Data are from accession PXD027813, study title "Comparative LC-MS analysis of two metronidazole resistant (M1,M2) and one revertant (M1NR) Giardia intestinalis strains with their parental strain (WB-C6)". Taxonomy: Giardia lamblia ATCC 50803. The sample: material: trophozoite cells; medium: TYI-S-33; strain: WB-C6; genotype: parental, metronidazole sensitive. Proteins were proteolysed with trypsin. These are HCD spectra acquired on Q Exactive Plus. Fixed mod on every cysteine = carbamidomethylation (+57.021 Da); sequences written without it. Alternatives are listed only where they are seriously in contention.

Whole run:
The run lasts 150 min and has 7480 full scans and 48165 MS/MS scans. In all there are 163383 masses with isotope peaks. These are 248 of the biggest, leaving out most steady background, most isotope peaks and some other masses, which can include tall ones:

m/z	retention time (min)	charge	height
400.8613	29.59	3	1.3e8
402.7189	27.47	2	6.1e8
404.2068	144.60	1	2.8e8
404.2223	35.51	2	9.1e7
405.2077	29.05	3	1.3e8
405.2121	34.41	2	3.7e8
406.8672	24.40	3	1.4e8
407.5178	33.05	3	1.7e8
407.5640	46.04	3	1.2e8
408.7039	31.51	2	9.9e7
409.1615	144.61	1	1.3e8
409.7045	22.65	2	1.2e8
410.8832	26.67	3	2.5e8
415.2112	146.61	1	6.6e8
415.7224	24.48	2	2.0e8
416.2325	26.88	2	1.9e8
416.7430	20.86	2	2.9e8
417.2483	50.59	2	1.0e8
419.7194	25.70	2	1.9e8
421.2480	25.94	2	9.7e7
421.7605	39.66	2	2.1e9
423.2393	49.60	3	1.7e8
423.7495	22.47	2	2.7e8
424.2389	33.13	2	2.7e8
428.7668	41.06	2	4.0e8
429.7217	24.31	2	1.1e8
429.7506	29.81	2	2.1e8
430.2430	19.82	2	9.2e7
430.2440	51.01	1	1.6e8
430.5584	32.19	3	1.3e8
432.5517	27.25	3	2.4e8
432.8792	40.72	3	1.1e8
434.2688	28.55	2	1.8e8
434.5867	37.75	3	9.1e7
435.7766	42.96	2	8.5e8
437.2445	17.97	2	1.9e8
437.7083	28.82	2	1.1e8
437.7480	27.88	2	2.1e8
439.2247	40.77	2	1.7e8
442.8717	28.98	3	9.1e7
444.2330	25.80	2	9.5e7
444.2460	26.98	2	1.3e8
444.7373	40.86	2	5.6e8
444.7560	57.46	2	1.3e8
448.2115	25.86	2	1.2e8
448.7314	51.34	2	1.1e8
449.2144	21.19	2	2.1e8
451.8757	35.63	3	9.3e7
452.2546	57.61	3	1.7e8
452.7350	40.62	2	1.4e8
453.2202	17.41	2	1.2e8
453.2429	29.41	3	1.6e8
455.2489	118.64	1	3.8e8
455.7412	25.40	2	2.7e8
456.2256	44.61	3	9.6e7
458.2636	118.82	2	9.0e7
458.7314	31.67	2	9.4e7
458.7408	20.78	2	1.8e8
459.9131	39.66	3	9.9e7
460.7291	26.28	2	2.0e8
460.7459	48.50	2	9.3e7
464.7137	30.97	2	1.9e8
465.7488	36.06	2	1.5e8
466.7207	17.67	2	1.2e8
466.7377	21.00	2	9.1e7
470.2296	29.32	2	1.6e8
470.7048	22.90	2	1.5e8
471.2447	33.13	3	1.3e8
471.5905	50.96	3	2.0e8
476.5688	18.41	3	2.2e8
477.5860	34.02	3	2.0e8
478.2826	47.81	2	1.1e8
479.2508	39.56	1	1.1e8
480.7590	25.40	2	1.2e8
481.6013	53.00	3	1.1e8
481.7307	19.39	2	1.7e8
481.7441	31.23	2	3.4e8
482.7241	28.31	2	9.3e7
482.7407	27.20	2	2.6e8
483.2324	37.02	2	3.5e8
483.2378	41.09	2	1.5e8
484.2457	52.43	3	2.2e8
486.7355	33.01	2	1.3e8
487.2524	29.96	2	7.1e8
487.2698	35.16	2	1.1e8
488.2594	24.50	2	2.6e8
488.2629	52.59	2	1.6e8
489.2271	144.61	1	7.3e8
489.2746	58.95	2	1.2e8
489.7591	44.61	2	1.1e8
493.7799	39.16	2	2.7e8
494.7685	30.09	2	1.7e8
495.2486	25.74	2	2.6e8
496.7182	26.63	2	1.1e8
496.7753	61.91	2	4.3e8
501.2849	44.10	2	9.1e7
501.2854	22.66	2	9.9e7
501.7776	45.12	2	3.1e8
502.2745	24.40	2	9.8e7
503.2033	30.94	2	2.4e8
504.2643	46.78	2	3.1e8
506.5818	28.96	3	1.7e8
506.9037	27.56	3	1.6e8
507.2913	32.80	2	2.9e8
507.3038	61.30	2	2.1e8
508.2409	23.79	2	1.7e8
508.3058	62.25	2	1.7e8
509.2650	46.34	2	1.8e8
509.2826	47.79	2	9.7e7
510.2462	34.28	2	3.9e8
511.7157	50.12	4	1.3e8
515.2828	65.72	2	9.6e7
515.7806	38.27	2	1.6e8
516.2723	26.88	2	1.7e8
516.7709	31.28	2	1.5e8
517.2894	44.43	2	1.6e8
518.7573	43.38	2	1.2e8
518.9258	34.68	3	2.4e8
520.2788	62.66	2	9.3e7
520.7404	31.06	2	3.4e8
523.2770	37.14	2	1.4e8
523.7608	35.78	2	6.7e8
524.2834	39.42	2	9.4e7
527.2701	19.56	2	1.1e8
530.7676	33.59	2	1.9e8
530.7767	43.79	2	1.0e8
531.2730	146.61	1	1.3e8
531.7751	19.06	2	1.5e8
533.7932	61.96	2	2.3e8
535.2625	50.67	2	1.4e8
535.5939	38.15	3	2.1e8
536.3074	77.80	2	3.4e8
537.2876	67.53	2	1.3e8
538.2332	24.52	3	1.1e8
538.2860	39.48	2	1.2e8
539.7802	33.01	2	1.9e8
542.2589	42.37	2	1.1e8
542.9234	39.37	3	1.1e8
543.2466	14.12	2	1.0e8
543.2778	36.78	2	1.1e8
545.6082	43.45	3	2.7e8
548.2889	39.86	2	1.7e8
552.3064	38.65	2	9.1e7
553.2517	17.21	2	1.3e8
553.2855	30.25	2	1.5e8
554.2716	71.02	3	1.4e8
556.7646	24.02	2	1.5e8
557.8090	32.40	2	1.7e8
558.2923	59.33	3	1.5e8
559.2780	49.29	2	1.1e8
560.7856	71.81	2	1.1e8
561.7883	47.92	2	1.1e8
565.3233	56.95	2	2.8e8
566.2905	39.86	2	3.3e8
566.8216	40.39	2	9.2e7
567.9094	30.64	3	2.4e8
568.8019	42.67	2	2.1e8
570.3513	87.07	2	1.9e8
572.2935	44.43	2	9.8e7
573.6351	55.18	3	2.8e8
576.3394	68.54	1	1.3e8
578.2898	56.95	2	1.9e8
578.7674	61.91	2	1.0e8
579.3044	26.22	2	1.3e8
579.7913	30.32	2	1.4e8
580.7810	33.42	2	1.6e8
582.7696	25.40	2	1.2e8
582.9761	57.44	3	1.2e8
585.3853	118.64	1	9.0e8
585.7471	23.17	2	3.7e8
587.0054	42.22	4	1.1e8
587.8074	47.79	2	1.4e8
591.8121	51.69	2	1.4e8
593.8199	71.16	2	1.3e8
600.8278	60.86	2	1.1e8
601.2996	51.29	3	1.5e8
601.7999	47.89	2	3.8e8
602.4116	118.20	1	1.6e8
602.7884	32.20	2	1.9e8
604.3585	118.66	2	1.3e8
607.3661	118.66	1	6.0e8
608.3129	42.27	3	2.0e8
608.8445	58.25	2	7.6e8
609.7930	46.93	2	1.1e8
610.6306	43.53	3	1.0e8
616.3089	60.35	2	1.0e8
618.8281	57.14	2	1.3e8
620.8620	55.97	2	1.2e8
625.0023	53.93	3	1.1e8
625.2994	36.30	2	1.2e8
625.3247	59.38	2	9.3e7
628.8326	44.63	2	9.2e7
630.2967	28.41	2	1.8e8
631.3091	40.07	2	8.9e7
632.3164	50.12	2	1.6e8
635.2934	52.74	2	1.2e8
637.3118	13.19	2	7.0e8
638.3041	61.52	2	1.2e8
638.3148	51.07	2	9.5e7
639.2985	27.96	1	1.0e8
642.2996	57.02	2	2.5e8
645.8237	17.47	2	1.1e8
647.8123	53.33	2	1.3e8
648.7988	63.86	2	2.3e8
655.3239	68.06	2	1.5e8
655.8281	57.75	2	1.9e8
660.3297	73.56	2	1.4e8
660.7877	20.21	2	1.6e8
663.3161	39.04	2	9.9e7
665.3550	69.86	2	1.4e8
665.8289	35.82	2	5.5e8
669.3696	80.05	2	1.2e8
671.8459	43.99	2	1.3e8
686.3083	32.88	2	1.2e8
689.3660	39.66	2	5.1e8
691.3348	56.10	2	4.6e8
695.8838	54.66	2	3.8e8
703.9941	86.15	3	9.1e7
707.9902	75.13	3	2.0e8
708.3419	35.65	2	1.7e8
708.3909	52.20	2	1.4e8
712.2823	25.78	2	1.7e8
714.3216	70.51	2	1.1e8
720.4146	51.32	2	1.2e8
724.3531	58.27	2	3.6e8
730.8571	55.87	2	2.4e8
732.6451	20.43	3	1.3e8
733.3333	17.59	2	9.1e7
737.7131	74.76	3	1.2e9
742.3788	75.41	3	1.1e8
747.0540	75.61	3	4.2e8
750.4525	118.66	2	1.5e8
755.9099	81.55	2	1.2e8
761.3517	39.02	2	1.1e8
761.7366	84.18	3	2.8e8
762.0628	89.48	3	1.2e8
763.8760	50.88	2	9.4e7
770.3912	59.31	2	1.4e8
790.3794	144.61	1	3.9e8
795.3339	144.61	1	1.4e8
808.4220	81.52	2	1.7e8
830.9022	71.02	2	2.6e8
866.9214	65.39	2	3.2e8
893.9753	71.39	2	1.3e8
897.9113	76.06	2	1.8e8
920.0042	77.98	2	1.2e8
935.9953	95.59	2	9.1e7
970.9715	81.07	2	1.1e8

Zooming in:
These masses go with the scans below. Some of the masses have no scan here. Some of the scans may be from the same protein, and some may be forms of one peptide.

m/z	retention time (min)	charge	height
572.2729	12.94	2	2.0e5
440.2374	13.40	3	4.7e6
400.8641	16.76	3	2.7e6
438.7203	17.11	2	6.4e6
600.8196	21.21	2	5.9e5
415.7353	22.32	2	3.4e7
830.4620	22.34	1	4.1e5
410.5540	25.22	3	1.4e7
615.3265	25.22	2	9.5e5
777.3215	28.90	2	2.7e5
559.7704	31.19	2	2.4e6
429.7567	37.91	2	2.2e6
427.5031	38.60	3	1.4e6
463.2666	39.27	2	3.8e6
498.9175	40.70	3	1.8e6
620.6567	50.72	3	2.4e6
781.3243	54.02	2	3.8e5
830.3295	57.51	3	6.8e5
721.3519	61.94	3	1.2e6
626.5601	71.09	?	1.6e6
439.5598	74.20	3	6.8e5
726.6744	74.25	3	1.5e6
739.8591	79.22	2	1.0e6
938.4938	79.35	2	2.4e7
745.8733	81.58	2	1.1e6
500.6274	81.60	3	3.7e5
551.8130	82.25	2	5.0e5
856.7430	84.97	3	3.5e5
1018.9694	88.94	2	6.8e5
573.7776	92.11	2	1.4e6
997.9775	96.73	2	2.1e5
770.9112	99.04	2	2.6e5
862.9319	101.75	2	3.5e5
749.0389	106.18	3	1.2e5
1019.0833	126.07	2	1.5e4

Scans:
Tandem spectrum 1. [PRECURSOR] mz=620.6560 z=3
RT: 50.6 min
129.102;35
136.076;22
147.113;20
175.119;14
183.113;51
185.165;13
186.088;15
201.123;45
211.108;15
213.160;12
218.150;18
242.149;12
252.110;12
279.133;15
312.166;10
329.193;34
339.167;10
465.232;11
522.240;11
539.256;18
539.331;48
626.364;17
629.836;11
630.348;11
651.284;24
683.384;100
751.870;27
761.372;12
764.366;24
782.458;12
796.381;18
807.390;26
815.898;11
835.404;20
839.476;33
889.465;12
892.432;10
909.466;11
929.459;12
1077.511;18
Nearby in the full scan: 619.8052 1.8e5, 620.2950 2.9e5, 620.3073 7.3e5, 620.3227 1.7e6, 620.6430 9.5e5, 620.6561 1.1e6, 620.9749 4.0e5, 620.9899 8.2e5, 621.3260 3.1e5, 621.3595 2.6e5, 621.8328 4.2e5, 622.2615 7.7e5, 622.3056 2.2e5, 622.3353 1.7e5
Peak labels: y1 +R (175.119); y3 +PG (329.193); y5 +PL (539.331); y6 +S (626.364); y7 +G (683.384); y8 +V (782.458); y9 +G (839.476); b2 +NH (252.110); b5 +NGV (522.240); b6 +E (651.284); b7 +L (764.366); b8 +A (835.404); b9 +G (892.432); b11 +QG (1077.511); b11++ (539.256); y3-NH3 (312.166); GQ internal (186.088); LAG internal (242.149)
Potential peptides:
- NHNGVELAGQGVGSPLPGR isolated at M+1 [high, 99%]
Source protein: Peptidase M60 domain-containing protein (GL50803_0060647, A0A644F5H6)

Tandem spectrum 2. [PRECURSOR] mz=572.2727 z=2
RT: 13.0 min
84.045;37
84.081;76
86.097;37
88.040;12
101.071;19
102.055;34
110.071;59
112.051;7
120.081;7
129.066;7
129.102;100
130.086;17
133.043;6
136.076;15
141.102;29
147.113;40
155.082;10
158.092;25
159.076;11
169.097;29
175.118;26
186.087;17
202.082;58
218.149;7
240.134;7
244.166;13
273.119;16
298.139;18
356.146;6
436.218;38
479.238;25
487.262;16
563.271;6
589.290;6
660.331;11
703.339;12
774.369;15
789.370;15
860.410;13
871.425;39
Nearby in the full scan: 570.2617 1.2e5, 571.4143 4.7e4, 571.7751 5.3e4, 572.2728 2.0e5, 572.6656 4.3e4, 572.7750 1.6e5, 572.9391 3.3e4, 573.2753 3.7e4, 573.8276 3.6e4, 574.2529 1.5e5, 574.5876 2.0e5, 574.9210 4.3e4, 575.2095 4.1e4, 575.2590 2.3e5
Peak labels: y1 +R (175.118); y5 (487.262); y7 +ES (703.339); y8 +A (774.369); y9 +P (871.425); y9++ (436.218); b2 +SN (202.082); b3 +A (273.119); y1-NH3 (158.092); prec-H2O++ (563.271); APA internal (240.134); PAE internal (298.139); imm E-H2O (84.045); imm E (102.055)
Potential peptides:
- SNAPAESPGSAR [high, 99%]
Source protein: Uncharacterized protein (GL50803_00137693, A8BWS7)

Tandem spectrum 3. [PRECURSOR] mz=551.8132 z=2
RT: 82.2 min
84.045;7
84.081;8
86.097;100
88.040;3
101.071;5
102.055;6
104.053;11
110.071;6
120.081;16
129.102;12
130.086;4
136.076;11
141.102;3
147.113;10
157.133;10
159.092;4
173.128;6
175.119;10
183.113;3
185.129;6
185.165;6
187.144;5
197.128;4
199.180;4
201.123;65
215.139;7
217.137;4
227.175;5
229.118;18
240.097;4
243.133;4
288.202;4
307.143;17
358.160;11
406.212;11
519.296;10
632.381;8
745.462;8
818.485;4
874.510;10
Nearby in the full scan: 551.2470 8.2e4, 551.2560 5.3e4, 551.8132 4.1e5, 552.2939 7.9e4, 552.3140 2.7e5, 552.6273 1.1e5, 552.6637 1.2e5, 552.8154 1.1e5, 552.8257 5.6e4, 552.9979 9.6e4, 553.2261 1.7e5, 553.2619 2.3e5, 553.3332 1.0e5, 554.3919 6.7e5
Peak labels: y1 +K (147.113); y2 +C (307.143); y3 +V (406.212); y4 +L (519.296); y5 +I (632.381); y6 +L (745.462); y7 +E (874.510); b2 +DI (229.118); b3 +E (358.160); y1-H2O (129.102); y1-NH3 (130.086); a1 (88.040); a2 (201.123); LI-CO internal (199.180); IE-CO internal (215.139); LI internal (227.175); IE internal (243.133); imm E-H2O (84.045); imm K-NH3 (84.081); imm L/I (86.097); imm E (102.055)
Potential peptides:
- DIELILVCK [high, 99%]
Source protein: CHY zinc finger domain-containing protein (GL50803_004928, A8BAC8)

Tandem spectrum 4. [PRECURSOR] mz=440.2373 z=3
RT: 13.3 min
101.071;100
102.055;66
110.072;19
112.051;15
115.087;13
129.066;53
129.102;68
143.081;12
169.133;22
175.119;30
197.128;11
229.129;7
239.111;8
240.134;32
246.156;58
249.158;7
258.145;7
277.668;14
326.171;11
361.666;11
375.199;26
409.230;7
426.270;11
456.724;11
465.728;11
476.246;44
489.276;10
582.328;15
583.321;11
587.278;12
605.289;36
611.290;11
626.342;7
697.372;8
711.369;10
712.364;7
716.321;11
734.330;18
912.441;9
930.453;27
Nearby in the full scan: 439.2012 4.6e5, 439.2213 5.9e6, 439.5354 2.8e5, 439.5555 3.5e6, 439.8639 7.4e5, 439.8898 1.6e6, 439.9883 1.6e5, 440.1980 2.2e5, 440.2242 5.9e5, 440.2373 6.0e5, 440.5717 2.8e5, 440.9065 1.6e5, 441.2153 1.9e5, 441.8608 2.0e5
Peak labels: y1 +R (175.119); y2 +A (246.156); y5 +GVS (489.276); y6 +H (626.342); y7 +A (697.372); b2 +TH (239.111); y2-NH3 (229.129); imm Q (101.071); imm H (110.072)
Potential peptides:
- THAAQIAHGVSAR [high, 99%]
Source protein: Ribosomal protein L32 (GL50803_0014049, A8BMD9)

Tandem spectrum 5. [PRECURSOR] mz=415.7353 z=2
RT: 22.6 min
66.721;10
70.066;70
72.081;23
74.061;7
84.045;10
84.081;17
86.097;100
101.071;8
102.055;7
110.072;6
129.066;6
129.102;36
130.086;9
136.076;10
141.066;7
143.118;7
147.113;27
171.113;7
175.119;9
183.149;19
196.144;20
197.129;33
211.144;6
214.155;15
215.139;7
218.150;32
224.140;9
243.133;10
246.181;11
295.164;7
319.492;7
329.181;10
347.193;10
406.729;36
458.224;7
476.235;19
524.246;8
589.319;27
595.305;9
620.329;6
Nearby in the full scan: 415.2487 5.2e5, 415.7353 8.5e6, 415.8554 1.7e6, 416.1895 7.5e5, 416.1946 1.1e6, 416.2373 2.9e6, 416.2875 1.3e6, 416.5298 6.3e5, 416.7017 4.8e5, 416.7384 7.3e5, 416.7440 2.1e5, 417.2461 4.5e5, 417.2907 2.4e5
Peak labels: y1 +K (147.113); y2 +A (218.150); y3 +E (347.193); y4 +E (476.235); y5 +L (589.319); y5++ (295.164); y1-H2O (129.102); y1-NH3 (130.086); y3-H2O (329.181); y4-H2O (458.224); b2-H2O (224.140); b5-H2O (595.305); a1 (101.071); a2 (214.155); prec-H2O++ (406.729); LE-CO internal (215.139); LE internal (243.133); imm E-H2O (84.045); imm K-NH3 (84.081); imm L/I (86.097); imm E (102.055)
Potential peptides:
- QILEEAK [high, 99%]
Source protein: Ribosomal protein L32 (GL50803_0014049, A8BMD9)

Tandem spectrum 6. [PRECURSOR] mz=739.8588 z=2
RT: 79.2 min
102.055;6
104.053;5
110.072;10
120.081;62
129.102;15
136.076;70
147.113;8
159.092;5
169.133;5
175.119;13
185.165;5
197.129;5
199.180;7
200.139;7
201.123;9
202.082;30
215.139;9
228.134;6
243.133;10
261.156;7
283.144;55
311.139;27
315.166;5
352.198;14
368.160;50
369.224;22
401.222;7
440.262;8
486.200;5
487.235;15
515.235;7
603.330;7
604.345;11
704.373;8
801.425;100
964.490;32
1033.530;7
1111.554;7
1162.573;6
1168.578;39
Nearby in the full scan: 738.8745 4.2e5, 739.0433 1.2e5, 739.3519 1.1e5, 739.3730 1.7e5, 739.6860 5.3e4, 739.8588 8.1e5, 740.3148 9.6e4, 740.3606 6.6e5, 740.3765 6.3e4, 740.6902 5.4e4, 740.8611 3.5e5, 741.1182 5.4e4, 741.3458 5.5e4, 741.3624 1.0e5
Peak labels: y1 +R (175.119); y3 +PP (369.224); y4 +A (440.262); y5 +Y (603.330); y6 +T (704.373); y7 +P (801.425); y8 +Y (964.490); y9 +F (1111.554); y10 +G (1168.578); b2 +FY (311.139); b3 +G (368.160); y3-NH3 (352.198); a2 (283.144); imm F (120.081); imm Y (136.076)
Potential peptides:
- FYGFYPTYAPPR [high, 99%]
Source protein: Peptidase M60 domain-containing protein (GL50803_0060647, A0A644F5H6)

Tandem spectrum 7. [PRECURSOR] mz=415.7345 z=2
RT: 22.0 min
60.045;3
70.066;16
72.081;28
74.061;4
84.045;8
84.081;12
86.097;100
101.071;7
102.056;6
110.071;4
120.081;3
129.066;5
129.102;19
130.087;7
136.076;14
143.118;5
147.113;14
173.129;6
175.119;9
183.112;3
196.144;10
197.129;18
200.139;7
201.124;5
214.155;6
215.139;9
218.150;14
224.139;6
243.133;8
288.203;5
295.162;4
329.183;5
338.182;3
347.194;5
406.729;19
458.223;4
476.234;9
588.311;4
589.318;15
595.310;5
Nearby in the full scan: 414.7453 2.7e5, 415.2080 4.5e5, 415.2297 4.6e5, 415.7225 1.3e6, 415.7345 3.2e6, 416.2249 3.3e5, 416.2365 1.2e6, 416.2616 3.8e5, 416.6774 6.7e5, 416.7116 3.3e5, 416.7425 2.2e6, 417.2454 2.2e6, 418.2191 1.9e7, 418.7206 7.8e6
Same precursor as scan 5. Shared peaks include that scan's y1, y2, y3, y4, y5 and y5++.
Peak labels: y1 +K (147.113); y2 +A (218.150); y3 +E (347.194); y4 +E (476.234); y5 +L (589.318); y5++ (295.162); y1-H2O (129.102); y1-NH3 (130.087); y2-H2O (200.139); y2-NH3 (201.124); y3-H2O (329.183); y4-H2O (458.223); b2-H2O (224.139); b5-H2O (595.310); a1 (101.071); a2 (214.155); prec-H2O++ (406.729); LE-CO internal (215.139); LE internal (243.133); imm E-H2O (84.045); imm K-NH3 (84.081); imm L/I (86.097); imm E (102.056)
Potential peptides:
- QILEEAK [high, 99%]
Source protein: Ribosomal protein L32 (GL50803_0014049, A8BMD9)

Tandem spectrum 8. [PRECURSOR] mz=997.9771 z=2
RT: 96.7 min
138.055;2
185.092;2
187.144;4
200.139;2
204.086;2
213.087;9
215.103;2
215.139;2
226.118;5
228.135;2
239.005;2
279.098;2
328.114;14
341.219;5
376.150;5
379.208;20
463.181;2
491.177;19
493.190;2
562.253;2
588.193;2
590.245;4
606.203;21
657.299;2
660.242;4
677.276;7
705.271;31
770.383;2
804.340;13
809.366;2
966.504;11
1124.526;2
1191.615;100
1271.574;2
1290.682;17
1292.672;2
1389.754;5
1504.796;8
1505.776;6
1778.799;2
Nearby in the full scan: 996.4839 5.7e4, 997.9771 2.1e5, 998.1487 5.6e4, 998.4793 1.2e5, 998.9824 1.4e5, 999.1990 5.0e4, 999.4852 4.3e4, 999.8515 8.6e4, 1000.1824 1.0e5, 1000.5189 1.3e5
Peak labels: y3 +GFR (379.208); y5 +YD (657.299); y6 +L (770.383); y8 +PV (966.504); y10 +PQ (1191.615); y11 +V (1290.682); y12 +V (1389.754); b2 +DP (213.087); b3 +D (328.114); b4 +Y (491.177); b5 +D (606.203); b6 +V (705.271); b7 +V (804.340); b5-H2O (588.193); a2 (185.092); a4 (463.181); a6 (677.276); DV internal (215.103); PQ internal (226.118); DY internal (279.098); PDY internal (376.150); DYDV internal (493.190); PDYDV internal (590.245)
Potential peptides:
- DPDYDVVPQPVLYDGFR [high, 99%]
Source protein: Glycosaminoglycan polysaccharide lyase (GL50803_0015404, A8B8M3)

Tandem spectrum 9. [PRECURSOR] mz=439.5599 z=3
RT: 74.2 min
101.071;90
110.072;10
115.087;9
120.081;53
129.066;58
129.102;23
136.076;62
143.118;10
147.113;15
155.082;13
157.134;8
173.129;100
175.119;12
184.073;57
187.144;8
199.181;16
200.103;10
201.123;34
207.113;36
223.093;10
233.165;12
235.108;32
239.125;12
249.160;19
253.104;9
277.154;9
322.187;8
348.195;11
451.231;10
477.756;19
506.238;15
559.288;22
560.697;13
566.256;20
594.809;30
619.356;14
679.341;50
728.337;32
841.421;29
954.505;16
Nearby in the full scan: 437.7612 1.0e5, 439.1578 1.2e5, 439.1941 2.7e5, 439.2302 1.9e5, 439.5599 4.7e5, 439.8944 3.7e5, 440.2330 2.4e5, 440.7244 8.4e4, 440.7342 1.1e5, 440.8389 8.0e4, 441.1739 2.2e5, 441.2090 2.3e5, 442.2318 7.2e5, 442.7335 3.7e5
Peak labels: -
Potential peptides: no confident match

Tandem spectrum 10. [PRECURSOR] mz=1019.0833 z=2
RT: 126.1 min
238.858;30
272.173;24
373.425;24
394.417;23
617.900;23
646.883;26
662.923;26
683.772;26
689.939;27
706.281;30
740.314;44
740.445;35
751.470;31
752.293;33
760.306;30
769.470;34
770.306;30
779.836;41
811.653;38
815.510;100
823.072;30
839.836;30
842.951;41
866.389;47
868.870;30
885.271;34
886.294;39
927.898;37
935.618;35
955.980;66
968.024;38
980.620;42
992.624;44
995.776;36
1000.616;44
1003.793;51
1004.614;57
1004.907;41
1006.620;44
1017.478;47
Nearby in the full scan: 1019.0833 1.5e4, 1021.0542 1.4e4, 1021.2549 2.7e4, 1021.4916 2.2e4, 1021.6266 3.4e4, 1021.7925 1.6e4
Peak labels: -
Potential peptides: unidentified

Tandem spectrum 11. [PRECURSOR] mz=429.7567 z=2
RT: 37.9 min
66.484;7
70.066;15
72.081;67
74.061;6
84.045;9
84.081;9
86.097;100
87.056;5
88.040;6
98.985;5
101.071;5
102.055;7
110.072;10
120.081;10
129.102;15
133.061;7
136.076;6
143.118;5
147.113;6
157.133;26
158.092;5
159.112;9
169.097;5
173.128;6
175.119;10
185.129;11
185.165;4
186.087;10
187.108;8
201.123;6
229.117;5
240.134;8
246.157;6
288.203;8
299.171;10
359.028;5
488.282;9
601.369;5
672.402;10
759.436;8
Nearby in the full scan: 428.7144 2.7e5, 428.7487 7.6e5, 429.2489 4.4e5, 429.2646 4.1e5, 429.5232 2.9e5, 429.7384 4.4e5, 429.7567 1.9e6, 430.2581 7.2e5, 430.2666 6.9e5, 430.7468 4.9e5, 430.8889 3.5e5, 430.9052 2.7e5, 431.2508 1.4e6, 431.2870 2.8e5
Peak labels: y1 +R (175.119); y2 +A (246.157); y4 +LE (488.282); y5 +L (601.369); y6 +A (672.402); y7 +S (759.436); b2 +VS (187.108); y1-NH3 (158.092); b2-H2O (169.097); b3-H2O (240.134); a2 (159.112); AL-CO internal (157.133); AL internal (185.129); imm V (72.081); imm E-H2O (84.045); imm L/I (86.097); imm E (102.055)
Potential peptides:
- VSALLEAR [high, 98%]
Source protein: Glycosaminoglycan polysaccharide lyase (GL50803_0015404, A8B8M3)

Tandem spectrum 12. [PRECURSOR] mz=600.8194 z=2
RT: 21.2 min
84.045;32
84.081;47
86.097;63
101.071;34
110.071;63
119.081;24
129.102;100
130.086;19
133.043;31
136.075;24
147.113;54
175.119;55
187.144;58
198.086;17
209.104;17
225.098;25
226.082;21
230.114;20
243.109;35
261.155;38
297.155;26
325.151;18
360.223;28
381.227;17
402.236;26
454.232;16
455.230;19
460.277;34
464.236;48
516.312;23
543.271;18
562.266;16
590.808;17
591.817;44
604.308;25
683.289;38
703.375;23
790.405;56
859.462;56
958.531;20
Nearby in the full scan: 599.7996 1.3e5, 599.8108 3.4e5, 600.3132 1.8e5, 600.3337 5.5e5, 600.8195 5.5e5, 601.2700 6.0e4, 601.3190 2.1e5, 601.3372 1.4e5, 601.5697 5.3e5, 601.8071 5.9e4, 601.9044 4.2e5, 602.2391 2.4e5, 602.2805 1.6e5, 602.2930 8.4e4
Peak labels: y1 +K (147.113); y8 (958.531); b2 +QN (243.109); y1-H2O (129.102); y1-NH3 (130.086); y5-NH3 (543.271); b2-H2O (225.098); b2-NH3 (226.082); a1 (101.071); prec-H2O++ (591.817); imm E-H2O (84.045); imm K-NH3 (84.081); imm L/I (86.097)
Potential peptides:
- QNRELEGQVK [low, 45%]
- something unlisted [low, 55%]
Source protein: Uncharacterized protein (GL50803_0014252, A8BPS3), if the peptide is right

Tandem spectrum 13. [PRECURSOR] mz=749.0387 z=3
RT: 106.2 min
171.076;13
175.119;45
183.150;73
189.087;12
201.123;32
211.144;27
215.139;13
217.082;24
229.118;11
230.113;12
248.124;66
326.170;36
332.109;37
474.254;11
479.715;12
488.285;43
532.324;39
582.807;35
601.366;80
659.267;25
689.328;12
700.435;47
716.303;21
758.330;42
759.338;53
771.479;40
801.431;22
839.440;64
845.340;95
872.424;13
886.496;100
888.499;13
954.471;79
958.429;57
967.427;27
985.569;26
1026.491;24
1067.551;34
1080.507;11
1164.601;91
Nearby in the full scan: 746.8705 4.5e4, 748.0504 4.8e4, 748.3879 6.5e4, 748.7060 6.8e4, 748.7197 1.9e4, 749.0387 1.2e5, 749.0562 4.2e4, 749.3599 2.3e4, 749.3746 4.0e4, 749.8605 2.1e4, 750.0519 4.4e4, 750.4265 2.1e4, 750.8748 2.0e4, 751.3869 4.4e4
Peak labels: y1 +R (175.119); y4 +PLF (532.324); y7 +GSY (839.440); y8 +D (954.471); y9 +L (1067.551); y10 +P (1164.601); y10++ (582.807); b2 +LT (215.139); b7 (689.328); b9 +YD (967.427); b10 +I (1080.507); DIP internal (326.170)
Potential peptides:
- LTCGSGLYDIPLDGSYPLFR isolated at M+1 [fairly high, 90%]
Source protein: Peptidase M60 domain-containing protein (GL50803_0060647, A0A644F5H6)

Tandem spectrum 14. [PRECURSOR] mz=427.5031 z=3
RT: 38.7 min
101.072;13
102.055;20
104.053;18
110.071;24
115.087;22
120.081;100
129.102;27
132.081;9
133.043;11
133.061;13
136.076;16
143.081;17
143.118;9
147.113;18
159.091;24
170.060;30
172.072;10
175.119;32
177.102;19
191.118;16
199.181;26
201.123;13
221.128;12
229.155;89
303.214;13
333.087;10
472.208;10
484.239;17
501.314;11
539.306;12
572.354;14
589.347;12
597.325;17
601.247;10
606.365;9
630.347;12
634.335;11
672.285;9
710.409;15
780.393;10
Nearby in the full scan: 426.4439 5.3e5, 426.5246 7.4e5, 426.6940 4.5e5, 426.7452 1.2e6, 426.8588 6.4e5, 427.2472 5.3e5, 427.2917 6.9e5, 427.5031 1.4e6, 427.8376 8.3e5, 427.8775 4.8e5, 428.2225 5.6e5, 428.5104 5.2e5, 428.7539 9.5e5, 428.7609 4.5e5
Peak labels: y1 +R (175.119); y3 +CH (472.208); y4 +E (601.247); y5 +A (672.285); imm E (102.055); imm H (110.071); imm F (120.081); imm C(cam) (133.043); imm W (159.091)
Potential peptides:
- WFDCAECHR [high, 99%]
Source protein: CHY zinc finger domain-containing protein (GL50803_004928, A8BAC8)

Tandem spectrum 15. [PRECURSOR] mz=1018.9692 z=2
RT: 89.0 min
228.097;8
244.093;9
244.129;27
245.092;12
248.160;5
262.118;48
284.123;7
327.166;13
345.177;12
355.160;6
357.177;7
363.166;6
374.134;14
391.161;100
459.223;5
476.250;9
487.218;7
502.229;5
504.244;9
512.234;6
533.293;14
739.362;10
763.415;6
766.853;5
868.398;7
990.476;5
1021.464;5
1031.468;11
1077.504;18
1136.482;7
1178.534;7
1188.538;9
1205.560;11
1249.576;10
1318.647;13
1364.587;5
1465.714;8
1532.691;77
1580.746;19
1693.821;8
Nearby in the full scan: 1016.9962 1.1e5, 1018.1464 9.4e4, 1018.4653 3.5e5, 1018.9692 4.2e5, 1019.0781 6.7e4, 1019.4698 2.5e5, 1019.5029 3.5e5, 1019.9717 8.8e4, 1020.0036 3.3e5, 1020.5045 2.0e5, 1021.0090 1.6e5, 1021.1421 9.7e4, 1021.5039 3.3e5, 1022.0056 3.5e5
Peak labels: y4 (512.234); y6 +NI (739.362); y7 +E (868.398); y8 +Y (1031.468); y9 +F (1178.534); y10 +A (1249.576); y11 +D (1364.587); y13 +PA (1532.691); y13++ (766.853); b2 +FN (262.118); b3 +E (391.161); b4 +I (504.244); b2-NH3 (245.092); b3-NH3 (374.134); b4-NH3 (487.218); a3 (363.166); a4 (476.250); NE internal (244.093); PAD internal (284.123); PADA internal (355.160); NEI internal (357.177); PADAF internal (502.229)
Potential peptides:
- FNEIPADAFYENIDYSK isolated at M+1 [high, 99%]
Source protein: Peptidase M60 domain-containing protein (GL50803_0060647, A0A644F5H6)

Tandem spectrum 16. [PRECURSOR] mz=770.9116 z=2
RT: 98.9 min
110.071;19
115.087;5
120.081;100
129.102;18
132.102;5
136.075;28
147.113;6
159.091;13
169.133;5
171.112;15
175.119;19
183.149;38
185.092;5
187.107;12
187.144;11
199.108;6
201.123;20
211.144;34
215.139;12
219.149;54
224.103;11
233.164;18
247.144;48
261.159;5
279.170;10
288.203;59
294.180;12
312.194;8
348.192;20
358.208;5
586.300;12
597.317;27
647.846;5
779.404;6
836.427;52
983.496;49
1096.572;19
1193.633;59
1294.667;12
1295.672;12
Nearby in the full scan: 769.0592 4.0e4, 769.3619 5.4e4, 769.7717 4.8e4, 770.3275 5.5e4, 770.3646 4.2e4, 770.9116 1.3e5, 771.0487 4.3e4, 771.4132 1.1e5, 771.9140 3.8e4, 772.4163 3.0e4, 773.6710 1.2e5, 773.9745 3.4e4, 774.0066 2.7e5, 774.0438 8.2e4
Peak labels: y1 +R (175.119); y2 +I (288.203); y6 (779.404); y7 +G (836.427); y8 +F (983.496); y9 +L (1096.572); y10 +P (1193.633); y10++ (597.317); y11 +T (1294.667); y11++ (647.846); b2 +FV (247.144); b3 +T (348.192); a2 (219.149); TP-CO internal (171.112); PL-CO internal (183.149); TP internal (199.108); VT internal (201.123); PL internal (211.144); LF-CO internal (233.164); LF internal (261.159); TPL-H2O internal (294.180); TPL internal (312.194); imm F (120.081); y11 isotope (1295.672)
Potential peptides:
- FVTPLFGTFQDIR [high, 99%]
Source protein: Peptidase M60 domain-containing protein (GL50803_0060647, A0A644F5H6)

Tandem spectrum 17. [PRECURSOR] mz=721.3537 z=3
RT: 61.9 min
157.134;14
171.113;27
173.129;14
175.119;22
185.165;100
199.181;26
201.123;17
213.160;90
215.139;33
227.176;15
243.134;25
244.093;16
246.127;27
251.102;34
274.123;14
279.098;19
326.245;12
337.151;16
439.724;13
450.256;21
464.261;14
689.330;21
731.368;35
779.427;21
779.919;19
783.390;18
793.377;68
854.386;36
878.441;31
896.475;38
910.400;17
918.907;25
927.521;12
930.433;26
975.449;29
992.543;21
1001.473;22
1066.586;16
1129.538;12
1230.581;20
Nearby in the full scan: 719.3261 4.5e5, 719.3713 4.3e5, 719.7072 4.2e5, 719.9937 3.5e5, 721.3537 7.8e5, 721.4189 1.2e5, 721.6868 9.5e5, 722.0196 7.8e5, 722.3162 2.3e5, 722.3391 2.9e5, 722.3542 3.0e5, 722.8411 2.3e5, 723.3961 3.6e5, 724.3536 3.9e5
Peak labels: y4 (450.256); y7 +PMD (793.377); y8 +H (930.433); y9 +A (1001.473); y10 +Q (1129.538); y11 +T (1230.581); y12++ +F (689.330); y15++ +SNE (854.386); y16++ +E (918.907); y17++ +L (975.449); b2 +VL (213.160); b3 +L (326.245); y16-NH3++ (910.400); a2 (185.165); LL-CO internal (199.181); LE-CO internal (215.139); LL internal (227.176); LE internal (243.134); NE internal (244.093)
Potential peptides:
- VLLESNEFTQAHPMDTTTK [high, 99%]
Source protein: Uncharacterized protein (GL50803_0017362, A8BR20)

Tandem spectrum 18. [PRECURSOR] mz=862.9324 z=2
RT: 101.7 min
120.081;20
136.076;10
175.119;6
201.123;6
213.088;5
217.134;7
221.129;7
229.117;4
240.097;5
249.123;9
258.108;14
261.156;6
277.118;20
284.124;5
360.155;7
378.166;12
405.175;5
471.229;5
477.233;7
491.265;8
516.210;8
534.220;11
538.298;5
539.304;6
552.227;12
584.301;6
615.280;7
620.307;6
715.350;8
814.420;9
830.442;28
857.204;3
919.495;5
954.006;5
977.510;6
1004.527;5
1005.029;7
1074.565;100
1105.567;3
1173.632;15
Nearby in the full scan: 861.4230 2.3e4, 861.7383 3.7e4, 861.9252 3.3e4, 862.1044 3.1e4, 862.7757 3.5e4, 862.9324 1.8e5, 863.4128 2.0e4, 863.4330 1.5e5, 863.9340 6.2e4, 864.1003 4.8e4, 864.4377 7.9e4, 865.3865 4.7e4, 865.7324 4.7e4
Peak labels: y3 +GGK (261.156); y5 +MV (491.265); y6 +E (620.307); y8 +PI (830.442); y9 +F (977.510); y10 +P (1074.565); y11 +V (1173.632); b5 (552.227); b3-H2O (258.108); b4-H2O (405.175); b5-H2O (534.220); EV-CO internal (201.123); TF-CO internal (221.129); EV internal (229.117); TF internal (249.123); FE internal (277.118); TFE-H2O internal (360.155); TFE internal (378.166); PIEM internal (471.229); TFEV internal (477.233); PFPIEM internal (715.350); imm F (120.081)
Potential peptides:
- SSTFEVPFPIEMVGGK [fairly high, 90%]
Source protein: Peptidase M60 domain-containing protein (GL50803_0060647, A0A644F5H6)

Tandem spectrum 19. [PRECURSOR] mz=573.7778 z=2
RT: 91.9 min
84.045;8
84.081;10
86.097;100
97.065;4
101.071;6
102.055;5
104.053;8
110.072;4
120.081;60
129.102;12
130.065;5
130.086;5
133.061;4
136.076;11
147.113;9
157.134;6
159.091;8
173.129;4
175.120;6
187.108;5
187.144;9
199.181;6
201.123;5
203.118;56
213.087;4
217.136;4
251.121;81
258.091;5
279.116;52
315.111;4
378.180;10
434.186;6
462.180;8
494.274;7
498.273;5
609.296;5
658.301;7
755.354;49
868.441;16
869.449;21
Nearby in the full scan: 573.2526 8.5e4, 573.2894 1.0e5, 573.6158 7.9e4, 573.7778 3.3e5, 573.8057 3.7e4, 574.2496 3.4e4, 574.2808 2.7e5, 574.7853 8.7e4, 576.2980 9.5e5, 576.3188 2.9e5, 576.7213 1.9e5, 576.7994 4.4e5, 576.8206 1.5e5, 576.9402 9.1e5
Peak labels: y1 +K (147.113); y4 +GFF (498.273); y5 +C (658.301); y6 +P (755.354); y6++ (378.180); y7 +L (868.441); b2 +FM (279.116); y1-H2O (129.102); y1-NH3 (130.086); a2 (251.121); PC internal (258.091); PCG internal (315.111); PCGF internal (462.180); imm K-NH3 (84.081); imm L/I (86.097); imm M (104.053); imm F (120.081)
Potential peptides:
- FMLPCGFFK [high, 99%]
Source protein: Ribosomal protein L32 (GL50803_0014049, A8BMD9)

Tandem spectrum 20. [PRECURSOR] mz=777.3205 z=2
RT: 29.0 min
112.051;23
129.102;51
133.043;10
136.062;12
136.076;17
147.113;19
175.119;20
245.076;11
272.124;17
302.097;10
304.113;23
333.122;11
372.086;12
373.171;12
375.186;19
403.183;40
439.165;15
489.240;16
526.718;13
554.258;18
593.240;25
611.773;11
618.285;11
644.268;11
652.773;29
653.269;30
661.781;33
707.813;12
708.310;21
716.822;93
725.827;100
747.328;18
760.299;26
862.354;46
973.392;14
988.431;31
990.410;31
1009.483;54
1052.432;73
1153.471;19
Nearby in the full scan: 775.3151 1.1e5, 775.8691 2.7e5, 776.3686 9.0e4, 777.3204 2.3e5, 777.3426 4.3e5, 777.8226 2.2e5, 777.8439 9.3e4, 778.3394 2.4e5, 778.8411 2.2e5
Peak labels: y1 +R (175.119); y4 +GQE (489.240); y5 +E (618.285); y6 +E (747.328); y7 +D (862.354); y8 +Q (990.410); y9 +Y (1153.471); b3 +VGD (272.124); y8-NH3 (973.392); a2 (129.102); GDE internal (302.097); imm Y (136.076)
Potential peptides:
- VGDEYQDEEGQER [high, 99%]
Source protein: Peptidase M60 domain-containing protein (GL50803_0060647, A0A644F5H6)

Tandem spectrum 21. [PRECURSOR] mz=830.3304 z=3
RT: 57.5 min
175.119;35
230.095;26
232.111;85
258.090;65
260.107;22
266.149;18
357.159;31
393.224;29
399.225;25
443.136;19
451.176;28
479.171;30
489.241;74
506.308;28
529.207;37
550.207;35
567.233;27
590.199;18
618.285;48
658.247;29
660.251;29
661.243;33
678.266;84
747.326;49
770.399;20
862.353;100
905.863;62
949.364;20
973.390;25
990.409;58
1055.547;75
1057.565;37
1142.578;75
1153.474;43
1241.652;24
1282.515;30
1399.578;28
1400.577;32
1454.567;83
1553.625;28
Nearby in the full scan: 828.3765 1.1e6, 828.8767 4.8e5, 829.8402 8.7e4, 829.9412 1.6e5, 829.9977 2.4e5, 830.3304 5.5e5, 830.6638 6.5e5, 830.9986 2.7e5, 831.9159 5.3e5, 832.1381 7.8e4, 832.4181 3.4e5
Peak labels: y1 +R (175.119); y4 +GQE (489.241); y5 +E (618.285); y6 +E (747.326); y7 +D (862.353); y8 +Q (990.409); y9 +Y (1153.474); y10 +E (1282.515); y12 +GD (1454.567); y13 +V (1553.625); y15++ +PC (905.863); b5 (479.171); b6 +A (550.207); b7 +Q (678.266); y8-NH3 (973.390); b7-H2O (660.251); b7-NH3 (661.243); a5 (451.176); PC-CO internal (230.095); CV-CO internal (232.111); PC internal (258.090); CV internal (260.107); PCV internal (357.159); PCVGD internal (529.207); PCVGDE internal (658.247)
Potential peptides:
- CGGGFAQPCVGDEYQDEEGQER isolated at M+1 [high, 99%]
Source protein: Peptidase M60 domain-containing protein (GL50803_0060647, A0A644F5H6)

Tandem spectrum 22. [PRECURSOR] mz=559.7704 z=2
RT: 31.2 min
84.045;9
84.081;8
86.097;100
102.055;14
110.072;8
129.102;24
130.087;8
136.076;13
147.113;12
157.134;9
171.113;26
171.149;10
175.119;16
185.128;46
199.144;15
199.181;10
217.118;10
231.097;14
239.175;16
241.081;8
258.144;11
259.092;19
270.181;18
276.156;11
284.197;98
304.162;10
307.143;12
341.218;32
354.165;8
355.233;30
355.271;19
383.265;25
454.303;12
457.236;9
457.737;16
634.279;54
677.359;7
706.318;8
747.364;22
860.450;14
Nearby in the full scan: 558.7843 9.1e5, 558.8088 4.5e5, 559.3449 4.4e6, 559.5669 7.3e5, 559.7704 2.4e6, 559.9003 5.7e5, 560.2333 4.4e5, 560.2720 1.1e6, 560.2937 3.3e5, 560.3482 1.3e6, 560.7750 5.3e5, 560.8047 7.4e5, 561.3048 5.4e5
Peak labels: y1 +R (175.119); y2 +E (304.162); y5 +SNE (634.279); y6 +I (747.364); y7 +L (860.450); b2 +EE (259.092); b2-H2O (241.081); b3-H2O (354.165); a1 (102.055); a2 (231.097); imm E-H2O (84.045); imm L/I (86.097)
Potential peptides:
- EELISNEER [high, 99%]
Source protein: Dpy-30 motif-containing protein (GL50803_0095787, A8BYL5)

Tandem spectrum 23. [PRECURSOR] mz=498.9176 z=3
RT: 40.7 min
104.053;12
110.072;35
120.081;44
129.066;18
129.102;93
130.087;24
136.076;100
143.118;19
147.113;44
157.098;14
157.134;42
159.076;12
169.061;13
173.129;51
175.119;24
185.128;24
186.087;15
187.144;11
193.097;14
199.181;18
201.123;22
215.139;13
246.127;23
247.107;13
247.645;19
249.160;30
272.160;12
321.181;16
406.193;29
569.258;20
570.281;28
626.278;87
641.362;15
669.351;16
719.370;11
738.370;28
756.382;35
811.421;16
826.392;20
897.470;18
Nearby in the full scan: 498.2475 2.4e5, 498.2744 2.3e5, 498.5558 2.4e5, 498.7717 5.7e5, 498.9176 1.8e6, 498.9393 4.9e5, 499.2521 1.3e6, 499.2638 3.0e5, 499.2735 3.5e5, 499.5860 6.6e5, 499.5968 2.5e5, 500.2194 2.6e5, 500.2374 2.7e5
Peak labels: y1 +K (147.113); y4 +GSD (406.193); y5 +Y (569.258); y6 +G (626.278); y8 +SI (826.392); b2 +GQ (186.087); b5 +RPM (570.281); b6 +V (669.351); b7 +S (756.382); y1-H2O (129.102); y1-NH3 (130.087); b2-NH3 (169.061); b7-H2O (738.370); SI-CO internal (173.129); SI internal (201.123); imm M (104.053); imm Y (136.076)
Potential peptides:
- GQRPMVSIGYGSDK [high, 99%]
Source protein: Ribosomal protein L32 (GL50803_0014049, A8BMD9)

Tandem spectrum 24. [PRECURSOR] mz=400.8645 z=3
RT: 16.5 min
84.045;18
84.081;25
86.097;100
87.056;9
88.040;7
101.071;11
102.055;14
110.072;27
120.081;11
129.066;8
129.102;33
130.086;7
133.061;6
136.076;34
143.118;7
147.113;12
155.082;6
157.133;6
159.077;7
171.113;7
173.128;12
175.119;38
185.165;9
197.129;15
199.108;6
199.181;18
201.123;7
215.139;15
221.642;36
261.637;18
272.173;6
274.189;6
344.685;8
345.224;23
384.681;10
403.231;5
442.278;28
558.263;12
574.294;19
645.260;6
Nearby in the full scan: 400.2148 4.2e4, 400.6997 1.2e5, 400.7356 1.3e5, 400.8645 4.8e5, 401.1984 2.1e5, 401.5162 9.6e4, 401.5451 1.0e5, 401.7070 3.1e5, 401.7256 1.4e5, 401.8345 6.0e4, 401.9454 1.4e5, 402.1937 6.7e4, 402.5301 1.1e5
Peak labels: y1 +R (175.119); y3 +GL (345.224); y4 +P (442.278); y4++ (221.642); b6 (645.260); GL-CO internal (143.118); PG internal (155.082); TG internal (159.077); GL internal (171.113); imm E-H2O (84.045); imm L/I (86.097); imm N (87.056); imm E (102.055); imm H (110.072); imm Y (136.076)
Potential peptides:
- YEHTGGNPGLR [low, 50%]
- something unlisted [low, 50%]
Source protein: Peptidase M60 domain-containing protein (GL50803_0060647, A0A644F5H6), if the peptide is right

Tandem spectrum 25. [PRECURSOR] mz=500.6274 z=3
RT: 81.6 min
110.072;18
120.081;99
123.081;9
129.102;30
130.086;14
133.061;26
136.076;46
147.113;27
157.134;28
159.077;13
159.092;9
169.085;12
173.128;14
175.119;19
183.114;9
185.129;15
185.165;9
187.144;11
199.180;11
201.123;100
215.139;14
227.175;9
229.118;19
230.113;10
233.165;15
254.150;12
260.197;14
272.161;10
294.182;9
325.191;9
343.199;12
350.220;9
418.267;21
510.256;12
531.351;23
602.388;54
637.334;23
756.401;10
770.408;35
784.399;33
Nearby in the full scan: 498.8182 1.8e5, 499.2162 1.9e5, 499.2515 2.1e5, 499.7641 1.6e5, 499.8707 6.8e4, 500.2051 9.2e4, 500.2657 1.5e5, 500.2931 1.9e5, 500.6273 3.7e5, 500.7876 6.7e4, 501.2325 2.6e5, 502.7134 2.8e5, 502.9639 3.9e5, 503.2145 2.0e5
Peak labels: y1 +K (147.113); y2 +I (260.197); y4 +SA (418.267); y5 +L (531.351); y6 +A (602.388); b3 +LVH (350.220); b6 +ATD (637.334); b7 +F (784.399); y1-H2O (129.102); y1-NH3 (130.086); y4-NH3++ (201.123); a2 (185.165); a7 (756.401); LA-CO internal (157.134); SA internal (159.077); LA internal (185.129); ALS-H2O internal (254.150); ALS internal (272.161); ALSA internal (343.199); imm H (110.072); imm F (120.081)
Potential peptides:
- LVHATDFLALSAIK isolated at M+1 [high, 99%]
Source protein: Uncharacterized protein (GL50803_0017362, A8BR20)

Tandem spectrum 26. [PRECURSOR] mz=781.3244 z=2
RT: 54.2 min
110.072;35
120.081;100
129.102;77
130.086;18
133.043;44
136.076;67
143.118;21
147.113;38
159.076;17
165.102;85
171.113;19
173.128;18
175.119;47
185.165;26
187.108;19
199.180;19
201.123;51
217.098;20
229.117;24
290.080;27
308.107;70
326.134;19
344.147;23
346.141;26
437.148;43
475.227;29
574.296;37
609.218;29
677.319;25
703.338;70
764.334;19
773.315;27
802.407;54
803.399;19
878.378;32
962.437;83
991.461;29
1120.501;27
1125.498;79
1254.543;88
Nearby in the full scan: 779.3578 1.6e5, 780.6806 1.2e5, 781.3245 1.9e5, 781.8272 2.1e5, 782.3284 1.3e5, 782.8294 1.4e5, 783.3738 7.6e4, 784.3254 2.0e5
Peak labels: y1 +R (175.119); y4 +NGE (475.227); y5 +V (574.296); y6 +E (703.338); y7 +V (802.407); y8 +C (962.437); y9 +Y (1125.498); y10 +E (1254.543); b2 +FC (308.107); b3 +E (437.148); CE internal (290.080); imm F (120.081); imm C(cam) (133.043); imm Y (136.076)
Potential peptides:
- FCEYCVEVNGER [high, 99%]
Source protein: Dpy-30 motif-containing protein (GL50803_0095787, A8BYL5)
Probable second peptide in the scan: EVDVEIDDAAEETK/2 at m/z 781.86, with y1 (147.113); b2 (229.117); b3 (344.147); y8 (878.378); y9 (991.461); y10 (1120.501)

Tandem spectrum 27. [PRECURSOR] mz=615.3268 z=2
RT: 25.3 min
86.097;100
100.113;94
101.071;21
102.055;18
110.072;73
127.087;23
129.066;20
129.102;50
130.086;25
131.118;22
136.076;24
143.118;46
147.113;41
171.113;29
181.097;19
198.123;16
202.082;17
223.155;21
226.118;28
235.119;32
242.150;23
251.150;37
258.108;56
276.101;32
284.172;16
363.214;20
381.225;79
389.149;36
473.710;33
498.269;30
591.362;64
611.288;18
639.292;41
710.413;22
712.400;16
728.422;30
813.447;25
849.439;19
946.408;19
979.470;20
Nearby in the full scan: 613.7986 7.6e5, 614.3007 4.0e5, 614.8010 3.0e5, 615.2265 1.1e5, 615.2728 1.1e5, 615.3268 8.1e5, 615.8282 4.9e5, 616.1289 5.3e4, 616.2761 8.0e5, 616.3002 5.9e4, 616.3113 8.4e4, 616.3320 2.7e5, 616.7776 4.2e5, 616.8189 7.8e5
Peak labels: y1 +K (147.113); y2 +H (284.172); y3 +P (381.225); y5 +PL (591.362); y6 +H (728.422); b2 +AG (129.066); b3 +E (258.108); b4 +M (389.149); b6 +IH (639.292); y1-H2O (129.102); y1-NH3 (130.086); y3-H2O (363.214); a2 (101.071); IH-CO internal (223.155); HP internal (235.119); IH internal (251.150); imm L/I (86.097); imm E (102.055); imm H (110.072)
Potential peptides:
- AGEMIHPLPHK [high, 99%]
Source protein: Ribosomal protein L32 (GL50803_0014049, A8BMD9)

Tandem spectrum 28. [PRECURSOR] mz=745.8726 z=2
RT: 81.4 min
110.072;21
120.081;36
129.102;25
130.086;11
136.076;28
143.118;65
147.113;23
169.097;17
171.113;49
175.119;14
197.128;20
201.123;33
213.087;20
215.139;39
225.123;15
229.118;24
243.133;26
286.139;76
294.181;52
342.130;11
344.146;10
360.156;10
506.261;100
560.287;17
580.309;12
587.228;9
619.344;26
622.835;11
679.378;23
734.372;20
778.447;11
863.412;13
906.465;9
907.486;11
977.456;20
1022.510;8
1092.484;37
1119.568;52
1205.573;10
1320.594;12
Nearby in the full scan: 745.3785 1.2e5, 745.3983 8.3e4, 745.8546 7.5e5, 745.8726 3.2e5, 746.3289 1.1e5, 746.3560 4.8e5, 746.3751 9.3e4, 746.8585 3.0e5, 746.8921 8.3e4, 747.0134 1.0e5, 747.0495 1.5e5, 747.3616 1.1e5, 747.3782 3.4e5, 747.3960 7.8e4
Peak labels: y1 +R (175.119); y4 +ELY (580.309); y5 +V (679.378); y6 +V (778.447); y7 +E (907.486); y8 +D (1022.510); y9 +P (1119.568); y9++ (560.287); b2 +EL (243.133); b2-H2O (225.123); a2 (215.139); EPD internal (342.130); DEV internal (344.146); imm Y (136.076)
Potential peptides:
- ELEPDEVVELYR [high, 99%]
Source protein: Dpy-30 motif-containing protein (GL50803_0095787, A8BYL5)

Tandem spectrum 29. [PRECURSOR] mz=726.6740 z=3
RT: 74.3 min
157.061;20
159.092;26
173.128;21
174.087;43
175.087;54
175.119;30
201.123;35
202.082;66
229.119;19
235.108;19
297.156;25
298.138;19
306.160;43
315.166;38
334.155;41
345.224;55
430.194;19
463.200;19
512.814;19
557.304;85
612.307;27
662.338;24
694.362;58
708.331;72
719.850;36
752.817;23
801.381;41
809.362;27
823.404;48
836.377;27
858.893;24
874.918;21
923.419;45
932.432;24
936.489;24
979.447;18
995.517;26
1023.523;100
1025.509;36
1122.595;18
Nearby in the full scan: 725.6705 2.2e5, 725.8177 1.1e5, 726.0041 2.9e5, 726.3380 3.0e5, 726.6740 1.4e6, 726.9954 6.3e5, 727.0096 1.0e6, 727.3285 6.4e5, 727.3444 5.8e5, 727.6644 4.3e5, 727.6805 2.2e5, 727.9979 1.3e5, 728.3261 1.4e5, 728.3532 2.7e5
Peak labels: y1 +R (175.119); y3 +GI (345.224); y5 +PD (557.304); y6 +H (694.362); y7 +E (823.404); y8 +I (936.489); y9 +S (1023.523); y10 +V (1122.595); y12++ +SN (662.338); y13++ +D (719.850); y14++ +Y (801.381); y15++ +F (874.918); y16++ +D (932.432); b2 +NS (202.082); b3 +L (315.166); b4 +D (430.194); y16-H2O++ (923.419); b3-H2O (297.156); b3-NH3 (298.138); a2 (174.087); SL-CO internal (173.128); SL internal (201.123); LD internal (229.119)
Potential peptides:
- NSLDFYDSNVSIEHPDGIR [high, 99%]
Source protein: Dpy-30 motif-containing protein (GL50803_0095787, A8BYL5)

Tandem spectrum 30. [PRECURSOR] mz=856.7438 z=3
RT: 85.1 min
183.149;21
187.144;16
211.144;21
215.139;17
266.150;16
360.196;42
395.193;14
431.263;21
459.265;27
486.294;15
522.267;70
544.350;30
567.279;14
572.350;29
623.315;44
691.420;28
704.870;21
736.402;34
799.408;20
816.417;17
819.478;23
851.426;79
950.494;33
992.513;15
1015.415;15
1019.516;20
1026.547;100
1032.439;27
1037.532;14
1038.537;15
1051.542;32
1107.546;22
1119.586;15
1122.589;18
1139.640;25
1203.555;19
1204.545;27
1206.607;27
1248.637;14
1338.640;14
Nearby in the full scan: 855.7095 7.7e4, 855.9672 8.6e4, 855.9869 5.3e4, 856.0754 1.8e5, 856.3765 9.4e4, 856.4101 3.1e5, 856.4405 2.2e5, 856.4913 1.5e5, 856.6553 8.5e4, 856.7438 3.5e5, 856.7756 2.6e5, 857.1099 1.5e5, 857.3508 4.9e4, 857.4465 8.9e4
Peak labels: y4 (522.267); y5 +T (623.315); y6 +L (736.402); y7 +D (851.426); y8 +V (950.494); y9 +T (1051.542); y10 +A (1122.589); b11 (1032.439); b11-NH3 (1015.415)
Potential peptides:
- NADGSGCVSLAPVSEATVDLTPSYR isolated at M+2 [fairly high, 90%]
Source protein: Peptidase M60 domain-containing protein (GL50803_0060647, A0A644F5H6)

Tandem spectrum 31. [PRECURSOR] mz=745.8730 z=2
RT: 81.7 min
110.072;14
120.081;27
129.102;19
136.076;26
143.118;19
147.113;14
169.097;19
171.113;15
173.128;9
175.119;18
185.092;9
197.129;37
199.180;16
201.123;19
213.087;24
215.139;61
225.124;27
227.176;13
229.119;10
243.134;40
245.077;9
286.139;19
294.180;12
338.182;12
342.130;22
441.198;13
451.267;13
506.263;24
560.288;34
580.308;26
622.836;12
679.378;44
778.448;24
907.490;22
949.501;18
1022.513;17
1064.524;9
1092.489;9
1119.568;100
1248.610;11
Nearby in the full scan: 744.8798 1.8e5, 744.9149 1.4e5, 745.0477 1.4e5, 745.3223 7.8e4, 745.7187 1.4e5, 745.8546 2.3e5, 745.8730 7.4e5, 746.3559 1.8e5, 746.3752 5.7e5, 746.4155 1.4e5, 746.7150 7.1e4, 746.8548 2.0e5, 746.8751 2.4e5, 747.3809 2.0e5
The same precursor as scan 28 and at about the same time. Shared peaks include scan 28's y1, y4, y5, y6, y7, y8, y9 and y9++.
Peak labels: y1 +R (175.119); y2 +Y (338.182); y3 +L (451.267); y4 +E (580.308); y5 +V (679.378); y6 +V (778.448); y7 +E (907.490); y8 +D (1022.513); y9 +P (1119.568); y9++ (560.288); y10 +E (1248.610); b2 +EL (243.134); b2-H2O (225.124); a2 (215.139); PD-CO internal (185.092); EV-CO internal (201.123); PD internal (213.087); EV internal (229.119); DE internal (245.077); EPD internal (342.130); PDEV internal (441.198); imm Y (136.076)
Potential peptides:
- ELEPDEVVELYR [high, 99%]
Source protein: Dpy-30 motif-containing protein (GL50803_0095787, A8BYL5)

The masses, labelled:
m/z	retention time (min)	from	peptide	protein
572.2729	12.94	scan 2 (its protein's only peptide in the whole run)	SNAPAESPGSAR	Uncharacterized protein (A8BWS7) (rests on one peptide)
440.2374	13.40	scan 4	THAAQIAHGVSAR	Ribosomal protein L32 (A8BMD9)
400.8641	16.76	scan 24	YEHTGGNPGLR (uncertain)	Peptidase M60 domain-containing protein (A0A644F5H6), if the peptide is right
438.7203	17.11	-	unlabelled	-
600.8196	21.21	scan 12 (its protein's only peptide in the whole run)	QNRELEGQVK (only a guess)	Uncharacterized protein (A8BPS3), if the peptide is right (rests on one peptide)
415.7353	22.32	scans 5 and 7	QILEEAK	Ribosomal protein L32 (A8BMD9)
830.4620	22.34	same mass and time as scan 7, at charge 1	QILEEAK	Ribosomal protein L32 (A8BMD9)
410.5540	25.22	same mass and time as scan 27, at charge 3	AGEMIHPLPHK	Ribosomal protein L32 (A8BMD9)
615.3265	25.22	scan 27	AGEMIHPLPHK	Ribosomal protein L32 (A8BMD9)
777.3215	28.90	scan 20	VGDEYQDEEGQER	Peptidase M60 domain-containing protein (A0A644F5H6)
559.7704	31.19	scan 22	EELISNEER	Dpy-30 motif-containing protein (A8BYL5)
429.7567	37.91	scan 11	VSALLEAR	Glycosaminoglycan polysaccharide lyase (A8B8M3)
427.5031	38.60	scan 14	WFDCAECHR	CHY zinc finger domain-containing protein (A8BAC8)
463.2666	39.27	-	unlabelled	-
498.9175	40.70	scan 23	GQRPMVSIGYGSDK	Ribosomal protein L32 (A8BMD9)
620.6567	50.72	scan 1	NHNGVELAGQGVGSPLPGR isolated at M+1	Peptidase M60 domain-containing protein (A0A644F5H6)
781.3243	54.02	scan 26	FCEYCVEVNGER	Dpy-30 motif-containing protein (A8BYL5)
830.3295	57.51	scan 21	CGGGFAQPCVGDEYQDEEGQER isolated at M+1	Peptidase M60 domain-containing protein (A0A644F5H6)
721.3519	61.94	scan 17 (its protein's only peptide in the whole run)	VLLESNEFTQAHPMDTTTK	Uncharacterized protein (A8BR20) (rests on one peptide)
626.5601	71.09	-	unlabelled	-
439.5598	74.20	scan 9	unlabelled	-
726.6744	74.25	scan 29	NSLDFYDSNVSIEHPDGIR	Dpy-30 motif-containing protein (A8BYL5)
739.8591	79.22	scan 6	FYGFYPTYAPPR	Peptidase M60 domain-containing protein (A0A644F5H6)
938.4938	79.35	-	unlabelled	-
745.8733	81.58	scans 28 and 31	ELEPDEVVELYR	Dpy-30 motif-containing protein (A8BYL5)
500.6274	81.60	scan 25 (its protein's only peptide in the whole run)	LVHATDFLALSAIK isolated at M+1	Uncharacterized protein (A8BR20) (rests on one peptide)
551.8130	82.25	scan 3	DIELILVCK	CHY zinc finger domain-containing protein (A8BAC8)
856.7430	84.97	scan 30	NADGSGCVSLAPVSEATVDLTPSYR isolated at M+2	Peptidase M60 domain-containing protein (A0A644F5H6)
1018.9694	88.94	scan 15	FNEIPADAFYENIDYSK isolated at M+1	Peptidase M60 domain-containing protein (A0A644F5H6)
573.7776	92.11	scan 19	FMLPCGFFK	Ribosomal protein L32 (A8BMD9)
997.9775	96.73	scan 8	DPDYDVVPQPVLYDGFR	Glycosaminoglycan polysaccharide lyase (A8B8M3)
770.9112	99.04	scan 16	FVTPLFGTFQDIR	Peptidase M60 domain-containing protein (A0A644F5H6)
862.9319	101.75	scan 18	SSTFEVPFPIEMVGGK	Peptidase M60 domain-containing protein (A0A644F5H6)
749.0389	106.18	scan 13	LTCGSGLYDIPLDGSYPLFR isolated at M+1	Peptidase M60 domain-containing protein (A0A644F5H6)
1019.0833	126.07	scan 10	unlabelled	-

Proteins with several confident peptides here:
- Scans 1, 6, 13, 15, 16, 18, 20, 21 and 30: 9 peptides of Peptidase M60 domain-containing protein (GL50803_0060647, A0A644F5H6). These scans cover residues 581-599, 1079-1091, 1141-1156, 1232-1248, 1300-1321, 1332-1351 and 1412-1448 of its 1525 residues. Scan 24 may belong here too.
- Scans 3 and 14: 2 peptides of CHY zinc finger domain-containing protein (GL50803_004928, A8BAC8). These scans cover residues 20-28 and 38-46 of its 140 residues.
- Scans 4, 5, 7, 19, 23 and 27: 5 peptides of Ribosomal protein L32 (GL50803_0014049, A8BMD9). These scans cover residues 2-12, 53-66, 70-78, 96-108 and 112-118 of its 136 residues.
- Scans 8 and 11: 2 peptides of Glycosaminoglycan polysaccharide lyase (GL50803_0015404, A8B8M3). These scans cover residues 247-271 of its 1056 residues.
- Scans 17 and 25: 2 peptides of Uncharacterized protein (GL50803_0017362, A8BR20). These scans cover residues 50-63 and 1355-1373 of its 1702 residues.
- Scans 22, 26, 28, 29 and 31: 4 peptides of Dpy-30 motif-containing protein (GL50803_0095787, A8BYL5). These scans cover residues 133-144, 765-783, 815-826 and 1201-1209 of its 1262 residues.